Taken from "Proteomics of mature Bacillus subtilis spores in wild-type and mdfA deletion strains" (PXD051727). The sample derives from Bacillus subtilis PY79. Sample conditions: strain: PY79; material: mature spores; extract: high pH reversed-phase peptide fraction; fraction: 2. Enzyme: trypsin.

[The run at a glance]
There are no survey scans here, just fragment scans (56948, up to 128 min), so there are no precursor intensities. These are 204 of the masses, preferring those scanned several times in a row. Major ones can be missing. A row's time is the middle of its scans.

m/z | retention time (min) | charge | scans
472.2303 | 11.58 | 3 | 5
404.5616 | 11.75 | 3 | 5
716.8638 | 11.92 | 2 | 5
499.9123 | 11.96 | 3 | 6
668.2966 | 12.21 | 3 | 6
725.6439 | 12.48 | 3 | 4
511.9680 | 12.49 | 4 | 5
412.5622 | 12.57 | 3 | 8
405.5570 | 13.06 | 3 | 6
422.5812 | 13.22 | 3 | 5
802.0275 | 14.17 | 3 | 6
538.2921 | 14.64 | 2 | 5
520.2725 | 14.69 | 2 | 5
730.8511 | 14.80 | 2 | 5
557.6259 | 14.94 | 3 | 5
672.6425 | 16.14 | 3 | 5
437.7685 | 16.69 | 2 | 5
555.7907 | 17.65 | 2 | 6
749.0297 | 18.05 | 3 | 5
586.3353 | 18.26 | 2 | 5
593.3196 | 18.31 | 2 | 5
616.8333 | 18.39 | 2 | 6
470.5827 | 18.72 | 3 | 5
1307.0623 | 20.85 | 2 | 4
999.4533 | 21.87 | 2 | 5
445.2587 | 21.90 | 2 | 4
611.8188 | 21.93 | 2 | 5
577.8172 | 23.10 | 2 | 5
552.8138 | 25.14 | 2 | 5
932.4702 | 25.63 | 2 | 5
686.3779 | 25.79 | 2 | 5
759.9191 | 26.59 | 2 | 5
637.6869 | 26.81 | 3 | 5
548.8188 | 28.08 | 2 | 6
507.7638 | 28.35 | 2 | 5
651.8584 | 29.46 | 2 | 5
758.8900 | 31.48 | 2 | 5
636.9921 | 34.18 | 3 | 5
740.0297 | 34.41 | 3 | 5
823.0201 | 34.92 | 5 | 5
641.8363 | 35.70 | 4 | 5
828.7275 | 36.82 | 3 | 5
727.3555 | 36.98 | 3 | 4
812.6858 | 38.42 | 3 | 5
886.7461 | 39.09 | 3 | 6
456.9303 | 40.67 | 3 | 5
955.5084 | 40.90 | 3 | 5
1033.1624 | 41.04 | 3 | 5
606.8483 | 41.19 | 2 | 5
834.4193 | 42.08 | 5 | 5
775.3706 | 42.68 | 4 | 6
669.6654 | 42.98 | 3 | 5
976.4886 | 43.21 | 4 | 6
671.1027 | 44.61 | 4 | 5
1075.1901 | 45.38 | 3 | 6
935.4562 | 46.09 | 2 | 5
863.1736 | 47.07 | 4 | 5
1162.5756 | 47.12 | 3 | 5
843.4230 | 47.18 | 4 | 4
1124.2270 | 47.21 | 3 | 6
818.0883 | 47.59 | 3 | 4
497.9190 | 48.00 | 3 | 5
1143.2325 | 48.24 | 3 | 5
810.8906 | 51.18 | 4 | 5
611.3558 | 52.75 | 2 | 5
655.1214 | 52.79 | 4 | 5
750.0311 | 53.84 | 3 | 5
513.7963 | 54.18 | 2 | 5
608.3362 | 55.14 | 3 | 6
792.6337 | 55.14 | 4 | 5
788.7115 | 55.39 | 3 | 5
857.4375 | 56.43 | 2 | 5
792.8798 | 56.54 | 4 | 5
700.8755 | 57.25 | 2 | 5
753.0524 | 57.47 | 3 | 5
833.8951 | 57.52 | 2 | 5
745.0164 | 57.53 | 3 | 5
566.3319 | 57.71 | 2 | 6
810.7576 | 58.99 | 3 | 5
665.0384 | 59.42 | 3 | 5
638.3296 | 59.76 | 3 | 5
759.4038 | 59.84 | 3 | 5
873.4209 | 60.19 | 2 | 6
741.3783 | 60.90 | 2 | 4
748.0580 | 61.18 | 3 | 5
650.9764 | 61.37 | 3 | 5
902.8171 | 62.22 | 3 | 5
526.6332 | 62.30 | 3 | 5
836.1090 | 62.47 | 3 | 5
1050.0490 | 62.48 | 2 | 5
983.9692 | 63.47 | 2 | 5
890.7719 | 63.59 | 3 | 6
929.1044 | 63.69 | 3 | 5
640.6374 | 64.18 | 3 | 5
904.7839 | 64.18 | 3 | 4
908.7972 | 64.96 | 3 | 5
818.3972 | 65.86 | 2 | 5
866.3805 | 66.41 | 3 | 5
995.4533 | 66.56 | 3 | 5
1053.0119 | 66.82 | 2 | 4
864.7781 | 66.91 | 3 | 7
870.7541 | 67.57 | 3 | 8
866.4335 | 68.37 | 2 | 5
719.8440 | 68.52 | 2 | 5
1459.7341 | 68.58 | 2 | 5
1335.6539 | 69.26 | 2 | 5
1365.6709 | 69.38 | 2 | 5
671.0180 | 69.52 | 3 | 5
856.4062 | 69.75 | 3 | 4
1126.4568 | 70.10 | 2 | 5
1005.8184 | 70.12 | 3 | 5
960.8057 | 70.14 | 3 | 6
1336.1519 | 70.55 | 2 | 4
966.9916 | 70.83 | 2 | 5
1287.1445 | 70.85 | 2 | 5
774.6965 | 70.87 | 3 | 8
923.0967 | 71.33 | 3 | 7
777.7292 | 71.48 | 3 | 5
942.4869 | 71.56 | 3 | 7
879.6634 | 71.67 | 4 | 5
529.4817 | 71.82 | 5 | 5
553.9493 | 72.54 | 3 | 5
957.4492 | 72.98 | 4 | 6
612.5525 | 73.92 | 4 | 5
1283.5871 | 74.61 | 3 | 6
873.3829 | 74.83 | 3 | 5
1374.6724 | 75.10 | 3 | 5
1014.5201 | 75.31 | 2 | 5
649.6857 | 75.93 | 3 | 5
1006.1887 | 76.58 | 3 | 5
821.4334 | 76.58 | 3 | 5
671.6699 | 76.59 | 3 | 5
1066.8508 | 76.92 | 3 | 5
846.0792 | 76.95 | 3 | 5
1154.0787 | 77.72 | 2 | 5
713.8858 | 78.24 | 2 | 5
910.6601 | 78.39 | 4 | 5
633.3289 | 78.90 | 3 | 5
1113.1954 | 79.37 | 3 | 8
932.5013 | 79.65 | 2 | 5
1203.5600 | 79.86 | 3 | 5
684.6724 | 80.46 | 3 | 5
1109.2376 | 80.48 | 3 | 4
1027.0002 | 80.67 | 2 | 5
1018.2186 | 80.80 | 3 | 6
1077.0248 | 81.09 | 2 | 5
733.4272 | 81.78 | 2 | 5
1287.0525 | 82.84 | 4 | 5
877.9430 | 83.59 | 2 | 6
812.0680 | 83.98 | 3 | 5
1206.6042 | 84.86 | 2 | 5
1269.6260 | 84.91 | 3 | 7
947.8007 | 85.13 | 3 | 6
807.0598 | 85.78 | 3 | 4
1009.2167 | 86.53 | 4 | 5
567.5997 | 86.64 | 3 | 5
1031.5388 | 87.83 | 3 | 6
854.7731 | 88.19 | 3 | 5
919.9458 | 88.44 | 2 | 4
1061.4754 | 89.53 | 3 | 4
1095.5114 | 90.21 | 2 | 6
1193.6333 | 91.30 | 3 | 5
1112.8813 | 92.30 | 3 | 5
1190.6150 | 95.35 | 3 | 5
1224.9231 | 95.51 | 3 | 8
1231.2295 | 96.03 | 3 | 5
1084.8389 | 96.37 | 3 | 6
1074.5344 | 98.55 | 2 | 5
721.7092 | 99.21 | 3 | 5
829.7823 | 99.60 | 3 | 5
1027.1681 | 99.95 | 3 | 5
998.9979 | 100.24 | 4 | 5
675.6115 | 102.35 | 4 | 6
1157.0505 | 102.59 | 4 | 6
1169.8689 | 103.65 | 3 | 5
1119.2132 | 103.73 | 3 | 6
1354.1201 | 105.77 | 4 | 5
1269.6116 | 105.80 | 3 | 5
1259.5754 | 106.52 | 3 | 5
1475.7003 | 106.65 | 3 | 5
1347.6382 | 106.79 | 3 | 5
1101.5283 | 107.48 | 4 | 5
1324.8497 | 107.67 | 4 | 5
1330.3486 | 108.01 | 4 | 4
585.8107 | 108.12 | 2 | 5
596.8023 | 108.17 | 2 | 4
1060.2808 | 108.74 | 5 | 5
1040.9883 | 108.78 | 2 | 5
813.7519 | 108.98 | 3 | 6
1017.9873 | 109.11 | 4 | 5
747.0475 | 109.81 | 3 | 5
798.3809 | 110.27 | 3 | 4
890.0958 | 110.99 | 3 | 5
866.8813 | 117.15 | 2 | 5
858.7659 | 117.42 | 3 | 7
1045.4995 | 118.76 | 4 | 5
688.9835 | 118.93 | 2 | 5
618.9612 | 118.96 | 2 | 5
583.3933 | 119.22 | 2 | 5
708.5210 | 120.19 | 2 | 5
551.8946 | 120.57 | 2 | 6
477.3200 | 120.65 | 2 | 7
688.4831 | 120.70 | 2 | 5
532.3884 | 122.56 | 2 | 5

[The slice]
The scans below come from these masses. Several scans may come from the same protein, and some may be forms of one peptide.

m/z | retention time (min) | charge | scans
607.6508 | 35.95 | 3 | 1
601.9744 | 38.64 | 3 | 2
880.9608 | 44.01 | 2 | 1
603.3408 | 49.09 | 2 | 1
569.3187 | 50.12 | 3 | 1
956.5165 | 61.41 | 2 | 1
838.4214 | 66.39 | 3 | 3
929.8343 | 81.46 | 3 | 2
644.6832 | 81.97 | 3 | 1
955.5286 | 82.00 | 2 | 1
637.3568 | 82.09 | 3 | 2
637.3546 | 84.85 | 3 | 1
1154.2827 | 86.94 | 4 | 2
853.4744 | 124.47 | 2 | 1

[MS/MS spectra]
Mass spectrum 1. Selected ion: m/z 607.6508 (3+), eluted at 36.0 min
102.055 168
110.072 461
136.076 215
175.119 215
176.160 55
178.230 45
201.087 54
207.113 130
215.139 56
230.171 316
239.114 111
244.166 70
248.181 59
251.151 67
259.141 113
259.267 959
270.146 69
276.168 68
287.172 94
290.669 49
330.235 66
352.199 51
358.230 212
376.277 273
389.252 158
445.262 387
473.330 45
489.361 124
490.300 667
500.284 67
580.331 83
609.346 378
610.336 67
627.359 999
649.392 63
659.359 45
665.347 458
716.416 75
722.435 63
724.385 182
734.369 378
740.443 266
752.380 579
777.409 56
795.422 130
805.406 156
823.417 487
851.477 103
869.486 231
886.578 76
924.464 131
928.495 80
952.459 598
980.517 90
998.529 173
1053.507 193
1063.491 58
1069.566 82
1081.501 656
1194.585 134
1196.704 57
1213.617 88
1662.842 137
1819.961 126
Call: [+229.1629]-QSYGSAEEIHTITR - secure, 99%
Protein: Glycine betaine-binding protein OpuAC (opuAC, P46922)
Fragment assignments:
* 102.06 = imm E
* 110.07 = imm H
* 136.08 = imm Y
* 175.12 = y(1)
* 201.09 = internal AE
* 215.14 = internal TI
* 230.17 = whole tag
* 239.11 = internal HT
* 251.15 = internal IH
* 259.14 = y(2)-17
* 276.17 = y(2)
* 330.24 = a(1)
* 352.20 = internal IHT
* 358.23 = b(1)
* 389.25 = y(3)
* 445.26 = b(2)
* 490.30 = y(4)
* 580.33 = a(3)
* 609.35 = y(5)-18
* 610.34 = y(5)-17
* 627.36 = y(5)
* 665.35 = b(4)
* 722.44 = y(6)-18
* 724.39 = a(5)
* 734.37 = b(5)-18
* 740.44 = y(6)
* 752.38 = b(5)
* 795.42 = a(6)
* 805.41 = b(6)-18
* 823.42 = b(6)
* 851.48 = y(7)-18
* 869.49 = y(7)
* 924.46 = a(7)
* 952.46 = b(7)
* 980.52 = y(8)-18
* 998.53 = y(8)
* 1053.51 = a(8)
* 1063.49 = b(8)-18
* 1069.57 = y(9)
* 1081.50 = b(8)
* 1194.59 = b(9)
* 1213.62 = y(11)

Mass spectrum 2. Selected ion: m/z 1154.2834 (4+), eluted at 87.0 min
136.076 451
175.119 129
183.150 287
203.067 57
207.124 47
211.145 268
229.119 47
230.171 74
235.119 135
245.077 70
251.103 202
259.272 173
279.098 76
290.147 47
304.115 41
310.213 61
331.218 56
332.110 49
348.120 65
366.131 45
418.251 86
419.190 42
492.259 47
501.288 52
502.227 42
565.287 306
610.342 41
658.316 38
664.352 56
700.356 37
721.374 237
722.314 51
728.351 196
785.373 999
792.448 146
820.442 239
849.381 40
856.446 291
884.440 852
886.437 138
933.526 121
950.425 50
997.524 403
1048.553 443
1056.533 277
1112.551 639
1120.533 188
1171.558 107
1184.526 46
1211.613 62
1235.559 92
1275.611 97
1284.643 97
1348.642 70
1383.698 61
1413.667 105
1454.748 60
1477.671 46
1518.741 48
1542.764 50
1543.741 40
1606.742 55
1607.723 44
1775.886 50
Call: [+229.1629]-TSM[+15.9949]YGVLDYSDEPLVSTDYNTNPHSAVIDGLTTM[+31.9898]VMEDR - outside chance, 20%; alternatively [+229.1629]-TSM[+15.9949]YGVLDYSDEPLVSTDYNTNPHSAVIDGLTTMVM[+31.9898]EDR - outside chance, 15%
Protein: Glyceraldehyde-3-phosphate dehydrogenase 2 (gapB, O34425), if the peptide is right
Fragment assignments (top candidate):
* 136.08 = imm Y
* 175.12 = y(1)
* 183.15 = internal PL-28
* 203.07 = internal SD
* 207.12 = internal PH-28
* 211.15 = internal PL
* 229.12 = internal LD
* 230.17 = whole tag
* 235.12 = internal PH
* 245.08 = internal DE
* 251.10 = internal YS
* 279.10 = internal DY
* 290.15 = y(2)
* 304.12 = internal STD
* 310.21 = internal PLV
* 331.22 = b(1)
* 332.11 = internal SDE
* 348.12 = internal DYS-18
* 366.13 = internal DYS
* 418.25 = b(2)
* 419.19 = y(3)
* 492.26 = internal PHSAV
* 501.29 = b(3)-64
* 565.29 = b(3)
* 664.35 = b(4)-64
* 700.36 = a(4)
* 721.37 = b(5)-64
* 728.35 = b(4)
* 785.37 = b(5)
* 820.44 = b(6)-64
* 856.45 = a(6)
* 884.44 = b(6)
* 933.53 = b(7)-64
* 997.52 = b(7)
* 1048.55 = b(8)-64
* 1112.55 = b(8)
* 1184.53 = y(10)
* 1211.61 = b(9)-64
* 1275.61 = b(9)
* 1477.67 = b(11)

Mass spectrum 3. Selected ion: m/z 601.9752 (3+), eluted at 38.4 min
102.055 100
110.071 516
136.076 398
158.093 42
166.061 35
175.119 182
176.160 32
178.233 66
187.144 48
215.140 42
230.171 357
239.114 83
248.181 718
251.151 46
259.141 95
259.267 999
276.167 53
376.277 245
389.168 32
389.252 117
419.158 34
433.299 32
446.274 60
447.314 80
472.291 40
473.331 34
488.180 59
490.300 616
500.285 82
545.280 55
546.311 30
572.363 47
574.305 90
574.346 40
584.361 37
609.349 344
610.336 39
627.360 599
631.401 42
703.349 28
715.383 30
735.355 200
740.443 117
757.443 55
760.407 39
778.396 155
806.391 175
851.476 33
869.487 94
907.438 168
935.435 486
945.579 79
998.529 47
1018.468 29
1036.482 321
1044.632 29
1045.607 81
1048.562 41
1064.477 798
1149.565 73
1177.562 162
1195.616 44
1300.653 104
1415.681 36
Compared with scan 1, this peptide measures about 17.03 Da lighter. The peaks in common include scan 1's y(1), y(2), y(3), y(4), y(5), y(6), y(7) and y(8). Moved by the same mass: that scan's b(5) to 735.36, b(6) to 806.39, b(7) to 935.44, b(8) to 1064.48, b(9) to 1177.56.
Call: [+229.1629]-Q[-17.0265]SYGSAEEIHTITR - favoured, 70%
Protein: Glycine betaine-binding protein OpuAC (opuAC, P46922), if the peptide is right
Fragment assignments:
* 102.06 = imm E
* 110.07 = imm H
* 136.08 = imm Y
* 158.09 = y(1)-17
* 175.12 = y(1)
* 187.14 = internal TI-28
* 215.14 = internal TI
* 230.17 = whole tag
* 239.11 = internal HT
* 251.15 = internal IH
* 259.14 = y(2)-17
* 276.17 = y(2)
* 389.25 = y(3)
* 472.29 = y(4)-18
* 490.30 = y(4)
* 609.35 = y(5)-18
* 610.34 = y(5)-17
* 627.36 = y(5)
* 735.36 = b(5)
* 740.44 = y(6)
* 778.40 = a(6)
* 806.39 = b(6)
* 851.48 = y(7)-18
* 869.49 = y(7)
* 907.44 = a(7)
* 935.44 = b(7)
* 998.53 = y(8)
* 1036.48 = a(8)
* 1064.48 = b(8)
* 1149.57 = a(9)
* 1177.56 = b(9)
* 1195.62 = y(11)-18
* 1415.68 = b(11)

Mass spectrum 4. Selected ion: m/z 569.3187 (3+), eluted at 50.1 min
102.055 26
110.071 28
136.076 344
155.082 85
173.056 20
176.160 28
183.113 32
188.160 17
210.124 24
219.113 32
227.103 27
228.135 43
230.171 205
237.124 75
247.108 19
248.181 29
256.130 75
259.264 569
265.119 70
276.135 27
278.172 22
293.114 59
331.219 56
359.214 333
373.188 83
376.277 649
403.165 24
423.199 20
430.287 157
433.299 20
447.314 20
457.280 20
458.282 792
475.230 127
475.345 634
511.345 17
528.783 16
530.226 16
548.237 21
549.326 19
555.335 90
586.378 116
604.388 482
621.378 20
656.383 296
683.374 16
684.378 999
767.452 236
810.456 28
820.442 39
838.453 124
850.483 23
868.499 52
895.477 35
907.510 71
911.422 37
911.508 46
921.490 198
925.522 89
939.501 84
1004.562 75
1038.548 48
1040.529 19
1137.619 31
Call: [+229.1629]-EVPEPGTYEVK[+229.1629] - secure, 99%
Protein: Intracellular proteinase inhibitor (ipi, P39804)
Fragment assignments:
* 102.06 = imm E
* 136.08 = imm Y
* 155.08 = internal PG
* 227.10 = internal PE
* 230.17 = whole tag
* 237.12 = internal TY-28
* 247.11 = internal TY-18
* 256.13 = internal PGT
* 265.12 = internal TY
* 293.11 = internal YE
* 331.22 = a(1)
* 359.21 = b(1)
* 376.28 = y(1)
* 430.29 = a(2)
* 458.28 = b(2)
* 475.35 = y(2)
* 548.24 = internal PGTYE
* 555.34 = b(3)
* 586.38 = y(3)-18
* 604.39 = y(3)
* 656.38 = a(4)
* 684.38 = b(4)
* 767.45 = y(4)
* 810.46 = a(6)
* 820.44 = b(6)-18
* 838.45 = b(6)
* 850.48 = y(5)-18
* 868.50 = y(5)
* 907.51 = y(6)-18
* 911.51 = a(7)
* 921.49 = b(7)-18
* 925.52 = y(6)
* 939.50 = b(7)
* 1004.56 = y(7)-18

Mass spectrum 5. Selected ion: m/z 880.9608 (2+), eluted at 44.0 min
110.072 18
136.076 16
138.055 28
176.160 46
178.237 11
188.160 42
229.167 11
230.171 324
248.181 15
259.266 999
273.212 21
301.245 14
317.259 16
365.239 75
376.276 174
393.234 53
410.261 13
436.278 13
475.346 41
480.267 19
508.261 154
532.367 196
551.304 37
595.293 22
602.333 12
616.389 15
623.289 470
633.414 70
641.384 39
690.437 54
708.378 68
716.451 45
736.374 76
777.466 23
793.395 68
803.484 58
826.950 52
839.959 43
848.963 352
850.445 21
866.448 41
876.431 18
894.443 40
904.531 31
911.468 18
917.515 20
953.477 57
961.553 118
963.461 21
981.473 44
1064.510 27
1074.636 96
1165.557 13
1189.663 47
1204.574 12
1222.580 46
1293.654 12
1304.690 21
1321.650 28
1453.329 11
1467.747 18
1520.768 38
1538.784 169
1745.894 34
Call: [+229.1629]-YDDIGTSM[+15.9949]TGVK[+229.1629] - secure, 99%
Protein: Glycine betaine-binding protein OpuAC (opuAC, P46922)
Fragment assignments:
* 136.08 = imm Y
* 230.17 = whole tag
* 365.24 = a(1)
* 376.28 = y(1)
* 393.23 = b(1)
* 475.35 = y(2)
* 480.27 = a(2)
* 508.26 = b(2)
* 532.37 = y(3)
* 595.29 = a(3)
* 616.39 = y(4)-17
* 623.29 = b(3)
* 633.41 = y(4)
* 708.38 = a(4)
* 716.45 = y(5)-64
* 736.37 = b(4)
* 793.40 = b(5)
* 803.48 = y(6)-64
* 848.96 = prec-64(2+)
* 866.45 = a(6)
* 876.43 = b(6)-18
* 894.44 = b(6)
* 904.53 = y(7)-64
* 953.48 = a(7)
* 961.55 = y(8)-64
* 963.46 = b(7)-18
* 981.47 = b(7)
* 1064.51 = b(8)-64
* 1074.64 = y(9)-64
* 1165.56 = b(9)-64
* 1189.66 = y(10)-64
* 1222.58 = b(10)-64
* 1304.69 = y(11)-64
* 1321.65 = b(11)-64

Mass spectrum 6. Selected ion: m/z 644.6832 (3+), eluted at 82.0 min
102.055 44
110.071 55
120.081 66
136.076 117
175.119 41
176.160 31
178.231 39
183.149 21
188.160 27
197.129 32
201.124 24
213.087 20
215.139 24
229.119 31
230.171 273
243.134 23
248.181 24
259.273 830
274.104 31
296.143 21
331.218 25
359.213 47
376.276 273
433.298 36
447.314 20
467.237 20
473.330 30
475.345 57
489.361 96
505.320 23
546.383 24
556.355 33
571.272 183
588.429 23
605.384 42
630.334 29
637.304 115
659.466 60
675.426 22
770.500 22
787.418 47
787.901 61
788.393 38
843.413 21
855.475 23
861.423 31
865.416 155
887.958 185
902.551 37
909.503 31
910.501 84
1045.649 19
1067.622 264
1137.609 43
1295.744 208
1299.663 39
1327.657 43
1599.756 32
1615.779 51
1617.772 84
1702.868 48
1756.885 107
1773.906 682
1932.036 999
Call: [+229.1629]-EYDIDIVVEATGK[+229.1629] and a sodium ion in place of a proton (+21.982 Da), position not fixed by the fragments - probable, 90%
Protein: Glyceraldehyde-3-phosphate dehydrogenase 2 (gapB, O34425)
Fragment assignments:
* 102.06 = imm E
* 136.08 = imm Y
* 230.17 = whole tag
* 331.22 = a(1)
* 359.21 = b(1)
* 376.28 = y(1)
* 433.30 = y(2)
* 605.38 = y(4)
* 637.30 = b(3)
* 787.42 = y(12)(2+)
* 855.48 = y(6)
* 865.42 = b(5)
* 1067.62 = y(8)
* 1295.74 = y(10)
* 1299.66 = a(9)
* 1327.66 = b(9)
* 1932.04 = prec

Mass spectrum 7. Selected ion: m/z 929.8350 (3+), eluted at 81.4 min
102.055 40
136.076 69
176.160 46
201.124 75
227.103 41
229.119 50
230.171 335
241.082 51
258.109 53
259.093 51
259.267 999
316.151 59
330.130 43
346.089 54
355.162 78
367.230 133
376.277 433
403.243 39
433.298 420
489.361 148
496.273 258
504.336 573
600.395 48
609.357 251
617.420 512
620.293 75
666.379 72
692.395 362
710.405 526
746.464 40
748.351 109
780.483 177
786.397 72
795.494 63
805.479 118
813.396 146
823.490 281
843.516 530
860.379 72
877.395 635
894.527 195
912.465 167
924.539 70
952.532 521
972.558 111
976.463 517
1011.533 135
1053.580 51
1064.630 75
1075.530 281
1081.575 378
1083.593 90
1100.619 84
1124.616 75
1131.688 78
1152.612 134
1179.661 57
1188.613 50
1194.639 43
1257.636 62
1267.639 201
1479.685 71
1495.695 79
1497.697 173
Call: [+229.1629]-M[+15.9949]ENQEVVLSIDAIQEPEQIK[+229.1629] - secure, 99%
Protein: Intracellular proteinase inhibitor (ipi, P39804)
Fragment assignments:
* 102.06 = imm E
* 230.17 = whole tag
* 316.15 = internal SID
* 355.16 = internal QEP
* 376.28 = y(1)
* 489.36 = y(2)
* 600.40 = y(3)-17
* 617.42 = y(3)
* 620.29 = b(3)
* 746.46 = y(4)
* 748.35 = b(4)
* 813.40 = b(5)-64
* 843.52 = y(5)
* 877.40 = b(5)
* 912.47 = b(6)-64
* 972.56 = y(6)
* 976.46 = b(6)
* 1011.53 = b(7)-64
* 1075.53 = b(7)
* 1083.59 = y(7)-17
* 1100.62 = y(7)
* 1124.62 = b(8)-64
* 1188.61 = b(8)
* 1257.64 = b(9)-18

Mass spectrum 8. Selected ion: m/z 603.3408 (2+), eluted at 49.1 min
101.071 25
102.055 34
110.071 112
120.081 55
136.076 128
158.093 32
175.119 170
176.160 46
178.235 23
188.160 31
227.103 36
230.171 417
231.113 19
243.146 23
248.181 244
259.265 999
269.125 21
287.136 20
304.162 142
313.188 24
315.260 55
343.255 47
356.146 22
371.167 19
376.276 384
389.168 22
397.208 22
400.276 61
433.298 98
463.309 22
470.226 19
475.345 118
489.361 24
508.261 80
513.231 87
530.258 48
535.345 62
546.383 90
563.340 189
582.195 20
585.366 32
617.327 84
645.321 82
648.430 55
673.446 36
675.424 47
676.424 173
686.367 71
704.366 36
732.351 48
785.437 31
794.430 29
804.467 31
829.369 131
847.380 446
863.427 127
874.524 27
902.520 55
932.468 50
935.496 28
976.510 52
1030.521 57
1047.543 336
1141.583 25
Call: [+229.1629]-IGYLPEER - secure, 99%
Protein: Uncharacterized ABC transporter ATP-binding protein YhaQ (yhaQ, C0SPB4)
Fragment assignments:
* 102.06 = imm E
* 136.08 = imm Y
* 158.09 = y(1)-17
* 175.12 = y(1)
* 230.17 = whole tag
* 287.14 = y(2)-17
* 304.16 = y(2)
* 315.26 = a(1)
* 343.26 = b(1)
* 356.15 = internal PEE
* 400.28 = b(2)
* 513.23 = y(4)-17
* 530.26 = y(4)
* 535.35 = a(3)
* 563.34 = b(3)
* 648.43 = a(4)
* 676.42 = b(4)
* 863.43 = y(7)
* 874.52 = a(6)
* 902.52 = b(6)

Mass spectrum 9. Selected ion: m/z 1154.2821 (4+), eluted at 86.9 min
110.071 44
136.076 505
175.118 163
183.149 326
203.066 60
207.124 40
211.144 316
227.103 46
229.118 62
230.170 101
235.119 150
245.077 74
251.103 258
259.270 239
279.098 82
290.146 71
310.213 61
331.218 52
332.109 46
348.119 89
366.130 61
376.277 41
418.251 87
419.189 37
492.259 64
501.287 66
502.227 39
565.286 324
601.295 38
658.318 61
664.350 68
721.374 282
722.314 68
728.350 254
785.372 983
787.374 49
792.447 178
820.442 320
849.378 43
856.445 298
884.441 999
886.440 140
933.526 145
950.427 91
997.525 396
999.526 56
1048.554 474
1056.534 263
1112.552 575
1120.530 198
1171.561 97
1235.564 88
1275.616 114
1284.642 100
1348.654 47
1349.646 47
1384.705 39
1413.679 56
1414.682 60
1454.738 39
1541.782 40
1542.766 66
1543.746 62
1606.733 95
Call: [+229.1629]-TSM[+15.9949]YGVLDYSDEPLVSTDYNTNPHSAVIDGLTTM[+31.9898]VMEDR - outside chance, 20%; alternatively [+229.1629]-TSM[+15.9949]YGVLDYSDEPLVSTDYNTNPHSAVIDGLTTMVM[+31.9898]EDR - outside chance, 15%
Protein: Glyceraldehyde-3-phosphate dehydrogenase 2 (gapB, O34425), if the peptide is right
Fragment assignments (top candidate):
* 110.07 = imm H
* 136.08 = imm Y
* 175.12 = y(1)
* 183.15 = internal PL-28
* 203.07 = internal SD
* 207.12 = internal PH-28
* 211.14 = internal PL
* 227.10 = internal EP
* 229.12 = internal LD
* 230.17 = whole tag
* 235.12 = internal PH
* 245.08 = internal DE
* 251.10 = internal YS
* 279.10 = internal DY
* 290.15 = y(2)
* 310.21 = internal PLV
* 331.22 = b(1)
* 332.11 = internal SDE
* 348.12 = internal DYS-18
* 366.13 = internal DYS
* 418.25 = b(2)
* 419.19 = y(3)
* 492.26 = internal PHSAV
* 501.29 = b(3)-64
* 565.29 = b(3)
* 664.35 = b(4)-64
* 721.37 = b(5)-64
* 728.35 = b(4)
* 785.37 = b(5)
* 820.44 = b(6)-64
* 856.45 = a(6)
* 884.44 = b(6)
* 933.53 = b(7)-64
* 997.53 = b(7)
* 1048.55 = b(8)-64
* 1112.55 = b(8)
* 1275.62 = b(9)
* 1413.68 = b(11)-64
* 1414.68 = b(11)-64+i

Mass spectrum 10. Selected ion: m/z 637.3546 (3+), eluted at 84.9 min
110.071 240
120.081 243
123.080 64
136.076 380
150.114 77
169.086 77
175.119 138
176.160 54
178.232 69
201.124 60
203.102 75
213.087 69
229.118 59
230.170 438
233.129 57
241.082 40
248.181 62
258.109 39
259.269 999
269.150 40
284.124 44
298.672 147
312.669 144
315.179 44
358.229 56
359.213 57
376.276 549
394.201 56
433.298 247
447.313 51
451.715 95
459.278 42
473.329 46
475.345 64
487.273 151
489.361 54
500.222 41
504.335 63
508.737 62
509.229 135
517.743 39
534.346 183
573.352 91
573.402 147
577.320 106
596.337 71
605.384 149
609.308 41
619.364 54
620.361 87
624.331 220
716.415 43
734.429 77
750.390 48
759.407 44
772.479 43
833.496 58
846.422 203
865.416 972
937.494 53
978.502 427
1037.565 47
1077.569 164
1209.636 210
Against scan 6, this peptide measures about 21.99 Da lighter. Shared peaks include scan 6's b(1), b(5), y(1), y(2) and y(4). Moved by the same mass: scan 6's y(6) to 833.50.
Call: [+229.1629]-EYDIDIVVEATGK[+229.1629] - secure, 99%
Protein: Glyceraldehyde-3-phosphate dehydrogenase 2 (gapB, O34425)
Fragment assignments:
* 136.08 = imm Y
* 230.17 = whole tag
* 359.21 = b(1)
* 376.28 = y(1)
* 433.30 = y(2)
* 534.35 = y(3)
* 605.38 = y(4)
* 609.31 = a(3)
* 716.42 = y(5)-18
* 734.43 = y(5)
* 750.39 = b(4)
* 833.50 = y(6)
* 865.42 = b(5)
* 978.50 = b(6)
* 1077.57 = b(7)

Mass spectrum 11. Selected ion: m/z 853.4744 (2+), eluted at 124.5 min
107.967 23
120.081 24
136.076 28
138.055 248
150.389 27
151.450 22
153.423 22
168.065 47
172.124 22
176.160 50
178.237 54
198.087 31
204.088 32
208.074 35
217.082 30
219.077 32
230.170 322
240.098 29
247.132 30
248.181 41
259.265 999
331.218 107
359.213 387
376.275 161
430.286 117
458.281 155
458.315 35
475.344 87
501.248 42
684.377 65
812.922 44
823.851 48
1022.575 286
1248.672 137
The same neutral mass as scan 4, in a different charge state, but 74 min later. Shared peaks include scan 4's b(1), b(2), b(4), y(1) and y(2).
Call: [+229.1629]-EVPEPGTYEVK[+229.1629] - secure, 99%
Protein: Intracellular proteinase inhibitor (ipi, P39804)
Fragment assignments:
* 136.08 = imm Y
* 230.17 = whole tag
* 331.22 = a(1)
* 359.21 = b(1)
* 376.28 = y(1)
* 430.29 = a(2)
* 458.28 = b(2)
* 458.32 = y(2)-17
* 475.34 = y(2)
* 684.38 = b(4)
* 1022.58 = y(7)
* 1248.67 = y(9)

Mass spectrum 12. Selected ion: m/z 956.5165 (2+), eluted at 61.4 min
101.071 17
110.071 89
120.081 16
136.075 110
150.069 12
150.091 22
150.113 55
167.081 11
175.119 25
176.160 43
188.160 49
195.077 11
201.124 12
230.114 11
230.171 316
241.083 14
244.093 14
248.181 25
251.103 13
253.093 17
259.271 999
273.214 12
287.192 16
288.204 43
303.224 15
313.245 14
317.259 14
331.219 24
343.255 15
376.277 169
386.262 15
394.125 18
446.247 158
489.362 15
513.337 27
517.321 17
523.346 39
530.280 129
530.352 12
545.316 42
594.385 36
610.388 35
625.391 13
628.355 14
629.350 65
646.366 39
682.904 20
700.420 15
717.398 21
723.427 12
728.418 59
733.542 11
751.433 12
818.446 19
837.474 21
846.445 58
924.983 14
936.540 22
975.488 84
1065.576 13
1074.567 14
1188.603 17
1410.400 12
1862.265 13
Call: [+229.1629]-TDVTAEEVNEAFK[+229.1629] via the M+1 peak - secure, 99%
Protein: Glyceraldehyde-3-phosphate dehydrogenase 2 (gapB, O34425)
Fragment assignments:
* 120.08 = imm F
* 230.17 = whole tag
* 303.22 = a(1)
* 331.22 = b(1)
* 376.28 = y(1)
* 446.25 = b(2)
* 517.32 = a(3)
* 523.35 = y(2)
* 545.32 = b(3)
* 594.39 = y(3)
* 628.36 = b(4)-18
* 646.37 = b(4)
* 717.40 = b(5)
* 723.43 = y(4)
* 818.45 = a(6)
* 837.47 = y(5)
* 846.45 = b(6)
* 936.54 = y(6)
* 975.49 = b(7)
* 1065.58 = y(7)
* 1074.57 = b(8)
* 1188.60 = b(9)

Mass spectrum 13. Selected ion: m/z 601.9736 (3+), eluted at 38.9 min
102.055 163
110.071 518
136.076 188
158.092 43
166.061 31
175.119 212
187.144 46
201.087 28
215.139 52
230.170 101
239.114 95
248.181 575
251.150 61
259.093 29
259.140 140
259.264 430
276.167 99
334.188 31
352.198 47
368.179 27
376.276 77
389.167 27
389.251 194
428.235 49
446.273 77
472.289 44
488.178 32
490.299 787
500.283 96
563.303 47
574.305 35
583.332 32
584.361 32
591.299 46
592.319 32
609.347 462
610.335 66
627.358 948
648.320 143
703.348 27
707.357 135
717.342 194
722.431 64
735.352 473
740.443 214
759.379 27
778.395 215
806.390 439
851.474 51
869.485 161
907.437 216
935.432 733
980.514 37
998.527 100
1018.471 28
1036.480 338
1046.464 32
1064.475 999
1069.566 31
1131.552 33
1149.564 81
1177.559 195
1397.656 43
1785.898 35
Against scan 1, this peptide measures about 17.03 Da lighter. The peaks in common include scan 1's y(2), y(3), y(4), y(5), y(6), y(7), y(8) and y(9). Moved by the same mass: that scan's b(2) to 428.24, b(4) to 648.32, b(5) to 735.35, b(6) to 806.39, b(7) to 935.43.
Call: [+229.1629]-Q[-17.0265]SYGSAEEIHTITR - favoured, 75%
Protein: Glycine betaine-binding protein OpuAC (opuAC, P46922), if the peptide is right
Fragment assignments:
* 102.06 = imm E
* 110.07 = imm H
* 136.08 = imm Y
* 158.09 = y(1)-17
* 175.12 = y(1)
* 187.14 = internal TI-28
* 201.09 = internal AE
* 215.14 = internal TI
* 230.17 = whole tag
* 239.11 = internal HT
* 251.15 = internal IH
* 259.09 = internal EE
* 259.14 = y(2)-17
* 276.17 = y(2)
* 334.19 = internal IHT-18
* 352.20 = internal IHT
* 389.25 = y(3)
* 428.24 = b(2)
* 472.29 = y(4)-18
* 490.30 = y(4)
* 563.30 = a(3)
* 591.30 = b(3)
* 609.35 = y(5)-18
* 610.34 = y(5)-17
* 627.36 = y(5)
* 648.32 = b(4)
* 707.36 = a(5)
* 717.34 = b(5)-18
* 722.43 = y(6)-18
* 735.35 = b(5)
* 740.44 = y(6)
* 778.40 = a(6)
* 806.39 = b(6)
* 851.47 = y(7)-18
* 869.49 = y(7)
* 907.44 = a(7)
* 935.43 = b(7)
* 980.51 = y(8)-18
* 998.53 = y(8)
* 1036.48 = a(8)
* 1046.46 = b(8)-18
* 1064.48 = b(8)
* 1069.57 = y(9)
* 1149.56 = a(9)
* 1177.56 = b(9)
* 1397.66 = b(11)-18

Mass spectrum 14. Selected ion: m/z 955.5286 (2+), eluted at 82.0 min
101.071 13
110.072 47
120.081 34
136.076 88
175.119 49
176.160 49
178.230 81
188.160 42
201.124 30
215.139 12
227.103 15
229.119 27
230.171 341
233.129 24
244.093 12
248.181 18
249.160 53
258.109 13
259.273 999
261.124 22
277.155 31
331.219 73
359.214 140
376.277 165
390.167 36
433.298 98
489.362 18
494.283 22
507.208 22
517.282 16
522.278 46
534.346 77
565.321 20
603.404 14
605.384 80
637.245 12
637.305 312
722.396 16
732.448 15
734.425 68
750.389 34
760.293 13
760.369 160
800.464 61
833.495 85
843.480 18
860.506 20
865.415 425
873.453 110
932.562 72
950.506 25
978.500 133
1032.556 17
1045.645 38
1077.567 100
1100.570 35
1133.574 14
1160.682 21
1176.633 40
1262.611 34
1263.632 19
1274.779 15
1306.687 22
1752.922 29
Same neutral mass as scan 10, in a different charge state, but 3 min earlier. The peaks in common include that scan's b(6), b(7), y(1), y(2), y(3), y(4), y(5) and y(6).
Call: [+229.1629]-EYDIDIVVEATGK[+229.1629] - secure, 99%
Protein: Glyceraldehyde-3-phosphate dehydrogenase 2 (gapB, O34425)
Fragment assignments:
* 136.08 = imm Y
* 201.12 = internal DI-28
* 229.12 = internal DI
* 230.17 = whole tag
* 331.22 = a(1)
* 359.21 = b(1)
* 376.28 = y(1)
* 433.30 = y(2)
* 494.28 = a(2)
* 507.21 = internal YDID
* 522.28 = b(2)
* 534.35 = y(3)
* 605.38 = y(4)
* 637.31 = b(3)
* 722.40 = a(4)
* 734.43 = y(5)
* 750.39 = b(4)
* 833.50 = y(6)
* 865.42 = b(5)
* 932.56 = y(7)
* 950.51 = a(6)
* 978.50 = b(6)
* 1045.65 = y(8)
* 1077.57 = b(7)
* 1160.68 = y(9)
* 1176.63 = b(8)

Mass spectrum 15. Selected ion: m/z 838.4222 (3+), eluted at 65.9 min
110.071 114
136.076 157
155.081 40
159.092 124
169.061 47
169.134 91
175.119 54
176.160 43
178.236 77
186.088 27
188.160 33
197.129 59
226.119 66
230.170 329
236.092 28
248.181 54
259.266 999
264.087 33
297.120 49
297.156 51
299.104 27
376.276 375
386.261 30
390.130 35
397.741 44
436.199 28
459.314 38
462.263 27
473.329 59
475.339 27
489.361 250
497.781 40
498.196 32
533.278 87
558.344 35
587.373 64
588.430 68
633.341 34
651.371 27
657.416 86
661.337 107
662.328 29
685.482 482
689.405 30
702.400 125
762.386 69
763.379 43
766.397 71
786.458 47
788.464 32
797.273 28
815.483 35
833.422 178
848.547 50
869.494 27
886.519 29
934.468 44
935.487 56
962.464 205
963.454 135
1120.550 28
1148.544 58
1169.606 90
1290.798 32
Call: [+229.1629]-TSNETAEWEDGNTYPVIK[+229.1629] via the M+1 peak - probable, 90%
Protein: Large ribosomal subunit protein bL31B (rpmE2, O34967)
Fragment assignments:
* 136.08 = imm Y
* 159.09 = imm W
* 230.17 = whole tag
* 376.28 = y(1)
* 489.36 = y(2)
* 588.43 = y(3)
* 633.34 = a(4)
* 661.34 = b(4)
* 685.48 = y(4)
* 762.39 = b(5)
* 833.42 = b(6)
* 848.55 = y(5)
* 934.47 = a(7)
* 962.46 = b(7)
* 1120.55 = a(8)
* 1148.54 = b(8)

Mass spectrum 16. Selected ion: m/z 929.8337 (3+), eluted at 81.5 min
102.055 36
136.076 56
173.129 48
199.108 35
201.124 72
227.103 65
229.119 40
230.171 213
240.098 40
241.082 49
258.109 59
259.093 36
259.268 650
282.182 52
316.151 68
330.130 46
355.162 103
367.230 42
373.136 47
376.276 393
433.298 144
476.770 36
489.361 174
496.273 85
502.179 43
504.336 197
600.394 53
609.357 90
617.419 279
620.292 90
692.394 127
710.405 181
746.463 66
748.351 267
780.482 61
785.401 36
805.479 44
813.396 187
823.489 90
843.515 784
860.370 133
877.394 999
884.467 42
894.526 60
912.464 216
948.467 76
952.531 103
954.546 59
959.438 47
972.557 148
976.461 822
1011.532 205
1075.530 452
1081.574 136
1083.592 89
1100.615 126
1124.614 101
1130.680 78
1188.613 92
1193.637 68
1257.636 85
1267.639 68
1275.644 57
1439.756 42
Same precursor as scan 7 and at about the same time. The peaks in common include that scan's b(8), y(1), y(2), y(3), y(4), y(5), y(6) and y(7).
Call: [+229.1629]-M[+15.9949]ENQEVVLSIDAIQEPEQIK[+229.1629] - secure, 99%
Protein: Intracellular proteinase inhibitor (ipi, P39804)
Fragment assignments:
* 102.06 = imm E
* 173.13 = internal LS-28
* 199.11 = internal EP-28
* 201.12 = internal LS
* 227.10 = internal EP
* 229.12 = internal EV
* 230.17 = whole tag
* 240.10 = internal QE-18
* 258.11 = internal QE
* 316.15 = internal SID
* 355.16 = internal QEP
* 376.28 = y(1)
* 489.36 = y(2)
* 600.39 = y(3)-17
* 617.42 = y(3)
* 620.29 = b(3)
* 746.46 = y(4)
* 748.35 = b(4)
* 813.40 = b(5)-64
* 843.52 = y(5)
* 860.37 = b(5)-17
* 877.39 = b(5)
* 912.46 = b(6)-64
* 948.47 = a(6)
* 954.55 = y(6)-18
* 959.44 = b(6)-17
* 972.56 = y(6)
* 976.46 = b(6)
* 1011.53 = b(7)-64
* 1075.53 = b(7)
* 1083.59 = y(7)-17
* 1100.62 = y(7)
* 1124.61 = b(8)-64
* 1188.61 = b(8)
* 1257.64 = b(9)-18
* 1275.64 = b(9)
* 1439.76 = b(11)-64

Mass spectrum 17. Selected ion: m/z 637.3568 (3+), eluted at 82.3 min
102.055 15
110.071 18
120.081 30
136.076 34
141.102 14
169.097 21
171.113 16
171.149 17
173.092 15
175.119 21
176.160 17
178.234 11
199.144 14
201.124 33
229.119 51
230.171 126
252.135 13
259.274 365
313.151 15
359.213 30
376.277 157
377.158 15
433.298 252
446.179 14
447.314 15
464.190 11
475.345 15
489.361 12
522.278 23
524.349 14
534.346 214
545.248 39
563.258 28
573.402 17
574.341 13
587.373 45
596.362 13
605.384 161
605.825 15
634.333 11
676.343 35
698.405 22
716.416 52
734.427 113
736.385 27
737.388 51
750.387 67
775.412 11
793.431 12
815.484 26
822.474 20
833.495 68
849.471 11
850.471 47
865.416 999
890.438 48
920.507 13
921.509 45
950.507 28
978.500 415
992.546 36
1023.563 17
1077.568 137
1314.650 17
The same neutral mass as scan 14, in a different charge state and at about the same time. Recurring here: that scan's b(6), b(7), y(1), y(2), y(3), y(4), y(5) and y(6).
Call: [+229.1629]-EYDIDIVVEATGK[+229.1629] - secure, 99%
Protein: Glyceraldehyde-3-phosphate dehydrogenase 2 (gapB, O34425)
Fragment assignments:
* 102.06 = imm E
* 136.08 = imm Y
* 171.15 = internal VV-28
* 173.09 = internal AT
* 199.14 = internal VV
* 201.12 = internal DI-28
* 229.12 = internal DI
* 230.17 = whole tag
* 359.21 = b(1)
* 376.28 = y(1)
* 433.30 = y(2)
* 522.28 = b(2)
* 534.35 = y(3)
* 587.37 = y(4)-18
* 605.38 = y(4)
* 716.42 = y(5)-18
* 734.43 = y(5)
* 750.39 = b(4)
* 815.48 = y(6)-18
* 833.50 = y(6)
* 865.42 = b(5)
* 950.51 = a(6)
* 978.50 = b(6)
* 1077.57 = b(7)

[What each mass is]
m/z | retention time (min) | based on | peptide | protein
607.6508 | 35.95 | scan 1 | [+229.1629]-QSYGSAEEIHTITR | opuAC
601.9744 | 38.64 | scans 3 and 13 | [+229.1629]-Q[-17.0265]SYGSAEEIHTITR (uncertain) | opuAC, if the peptide is right
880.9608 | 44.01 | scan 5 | [+229.1629]-YDDIGTSM[+15.9949]TGVK[+229.1629] | opuAC
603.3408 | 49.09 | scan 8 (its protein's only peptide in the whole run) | [+229.1629]-IGYLPEER | yhaQ (rests on one peptide)
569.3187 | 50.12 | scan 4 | [+229.1629]-EVPEPGTYEVK[+229.1629] | ipi
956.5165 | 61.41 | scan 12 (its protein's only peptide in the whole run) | [+229.1629]-TDVTAEEVNEAFK[+229.1629] via the M+1 peak | gapB (rests on one peptide)
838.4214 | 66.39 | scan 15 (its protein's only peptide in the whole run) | [+229.1629]-TSNETAEWEDGNTYPVIK[+229.1629] via the M+1 peak | rpmE2 (rests on one peptide)
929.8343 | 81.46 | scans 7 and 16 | [+229.1629]-M[+15.9949]ENQEVVLSIDAIQEPEQIK[+229.1629] | ipi
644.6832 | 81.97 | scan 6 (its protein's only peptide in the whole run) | [+229.1629]-EYDIDIVVEATGK[+229.1629] plus a sodium ion in place of a proton (+21.982 Da), site not determined | gapB (rests on one peptide)
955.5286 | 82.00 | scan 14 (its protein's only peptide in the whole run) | [+229.1629]-EYDIDIVVEATGK[+229.1629] | gapB (rests on one peptide)
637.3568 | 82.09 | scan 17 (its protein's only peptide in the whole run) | [+229.1629]-EYDIDIVVEATGK[+229.1629] | gapB (rests on one peptide)
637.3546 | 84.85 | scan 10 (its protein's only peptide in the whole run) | [+229.1629]-EYDIDIVVEATGK[+229.1629] | gapB (rests on one peptide)
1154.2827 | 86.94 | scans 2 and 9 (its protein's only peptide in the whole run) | [+229.1629]-TSM[+15.9949]YGVLDYSDEPLVSTDYNTNPHSAVIDGLTTM[+31.9898]VMEDR (only a guess) | gapB, if the peptide is right (rests on one peptide)
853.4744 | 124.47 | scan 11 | [+229.1629]-EVPEPGTYEVK[+229.1629] | ipi

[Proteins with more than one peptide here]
- Scans 1 and 5: 2 peptides of Glycine betaine-binding protein OpuAC (opuAC, P46922). These scans cover residues 112-125 and 262-273 of its 293 residues. Scans 3 and 13 may belong here too.
- Scans 4, 7, 11 and 16: 2 peptides of Intracellular proteinase inhibitor (ipi, P39804). These scans cover residues 1-20 and 87-97 of its 119 residues.
- Scans 6, 10, 12, 14 and 17: 2 peptides of Glyceraldehyde-3-phosphate dehydrogenase 2 (gapB, O34425). These scans cover residues 87-99 and 250-262 of its 340 residues. Scans 2 and 9 may belong here too.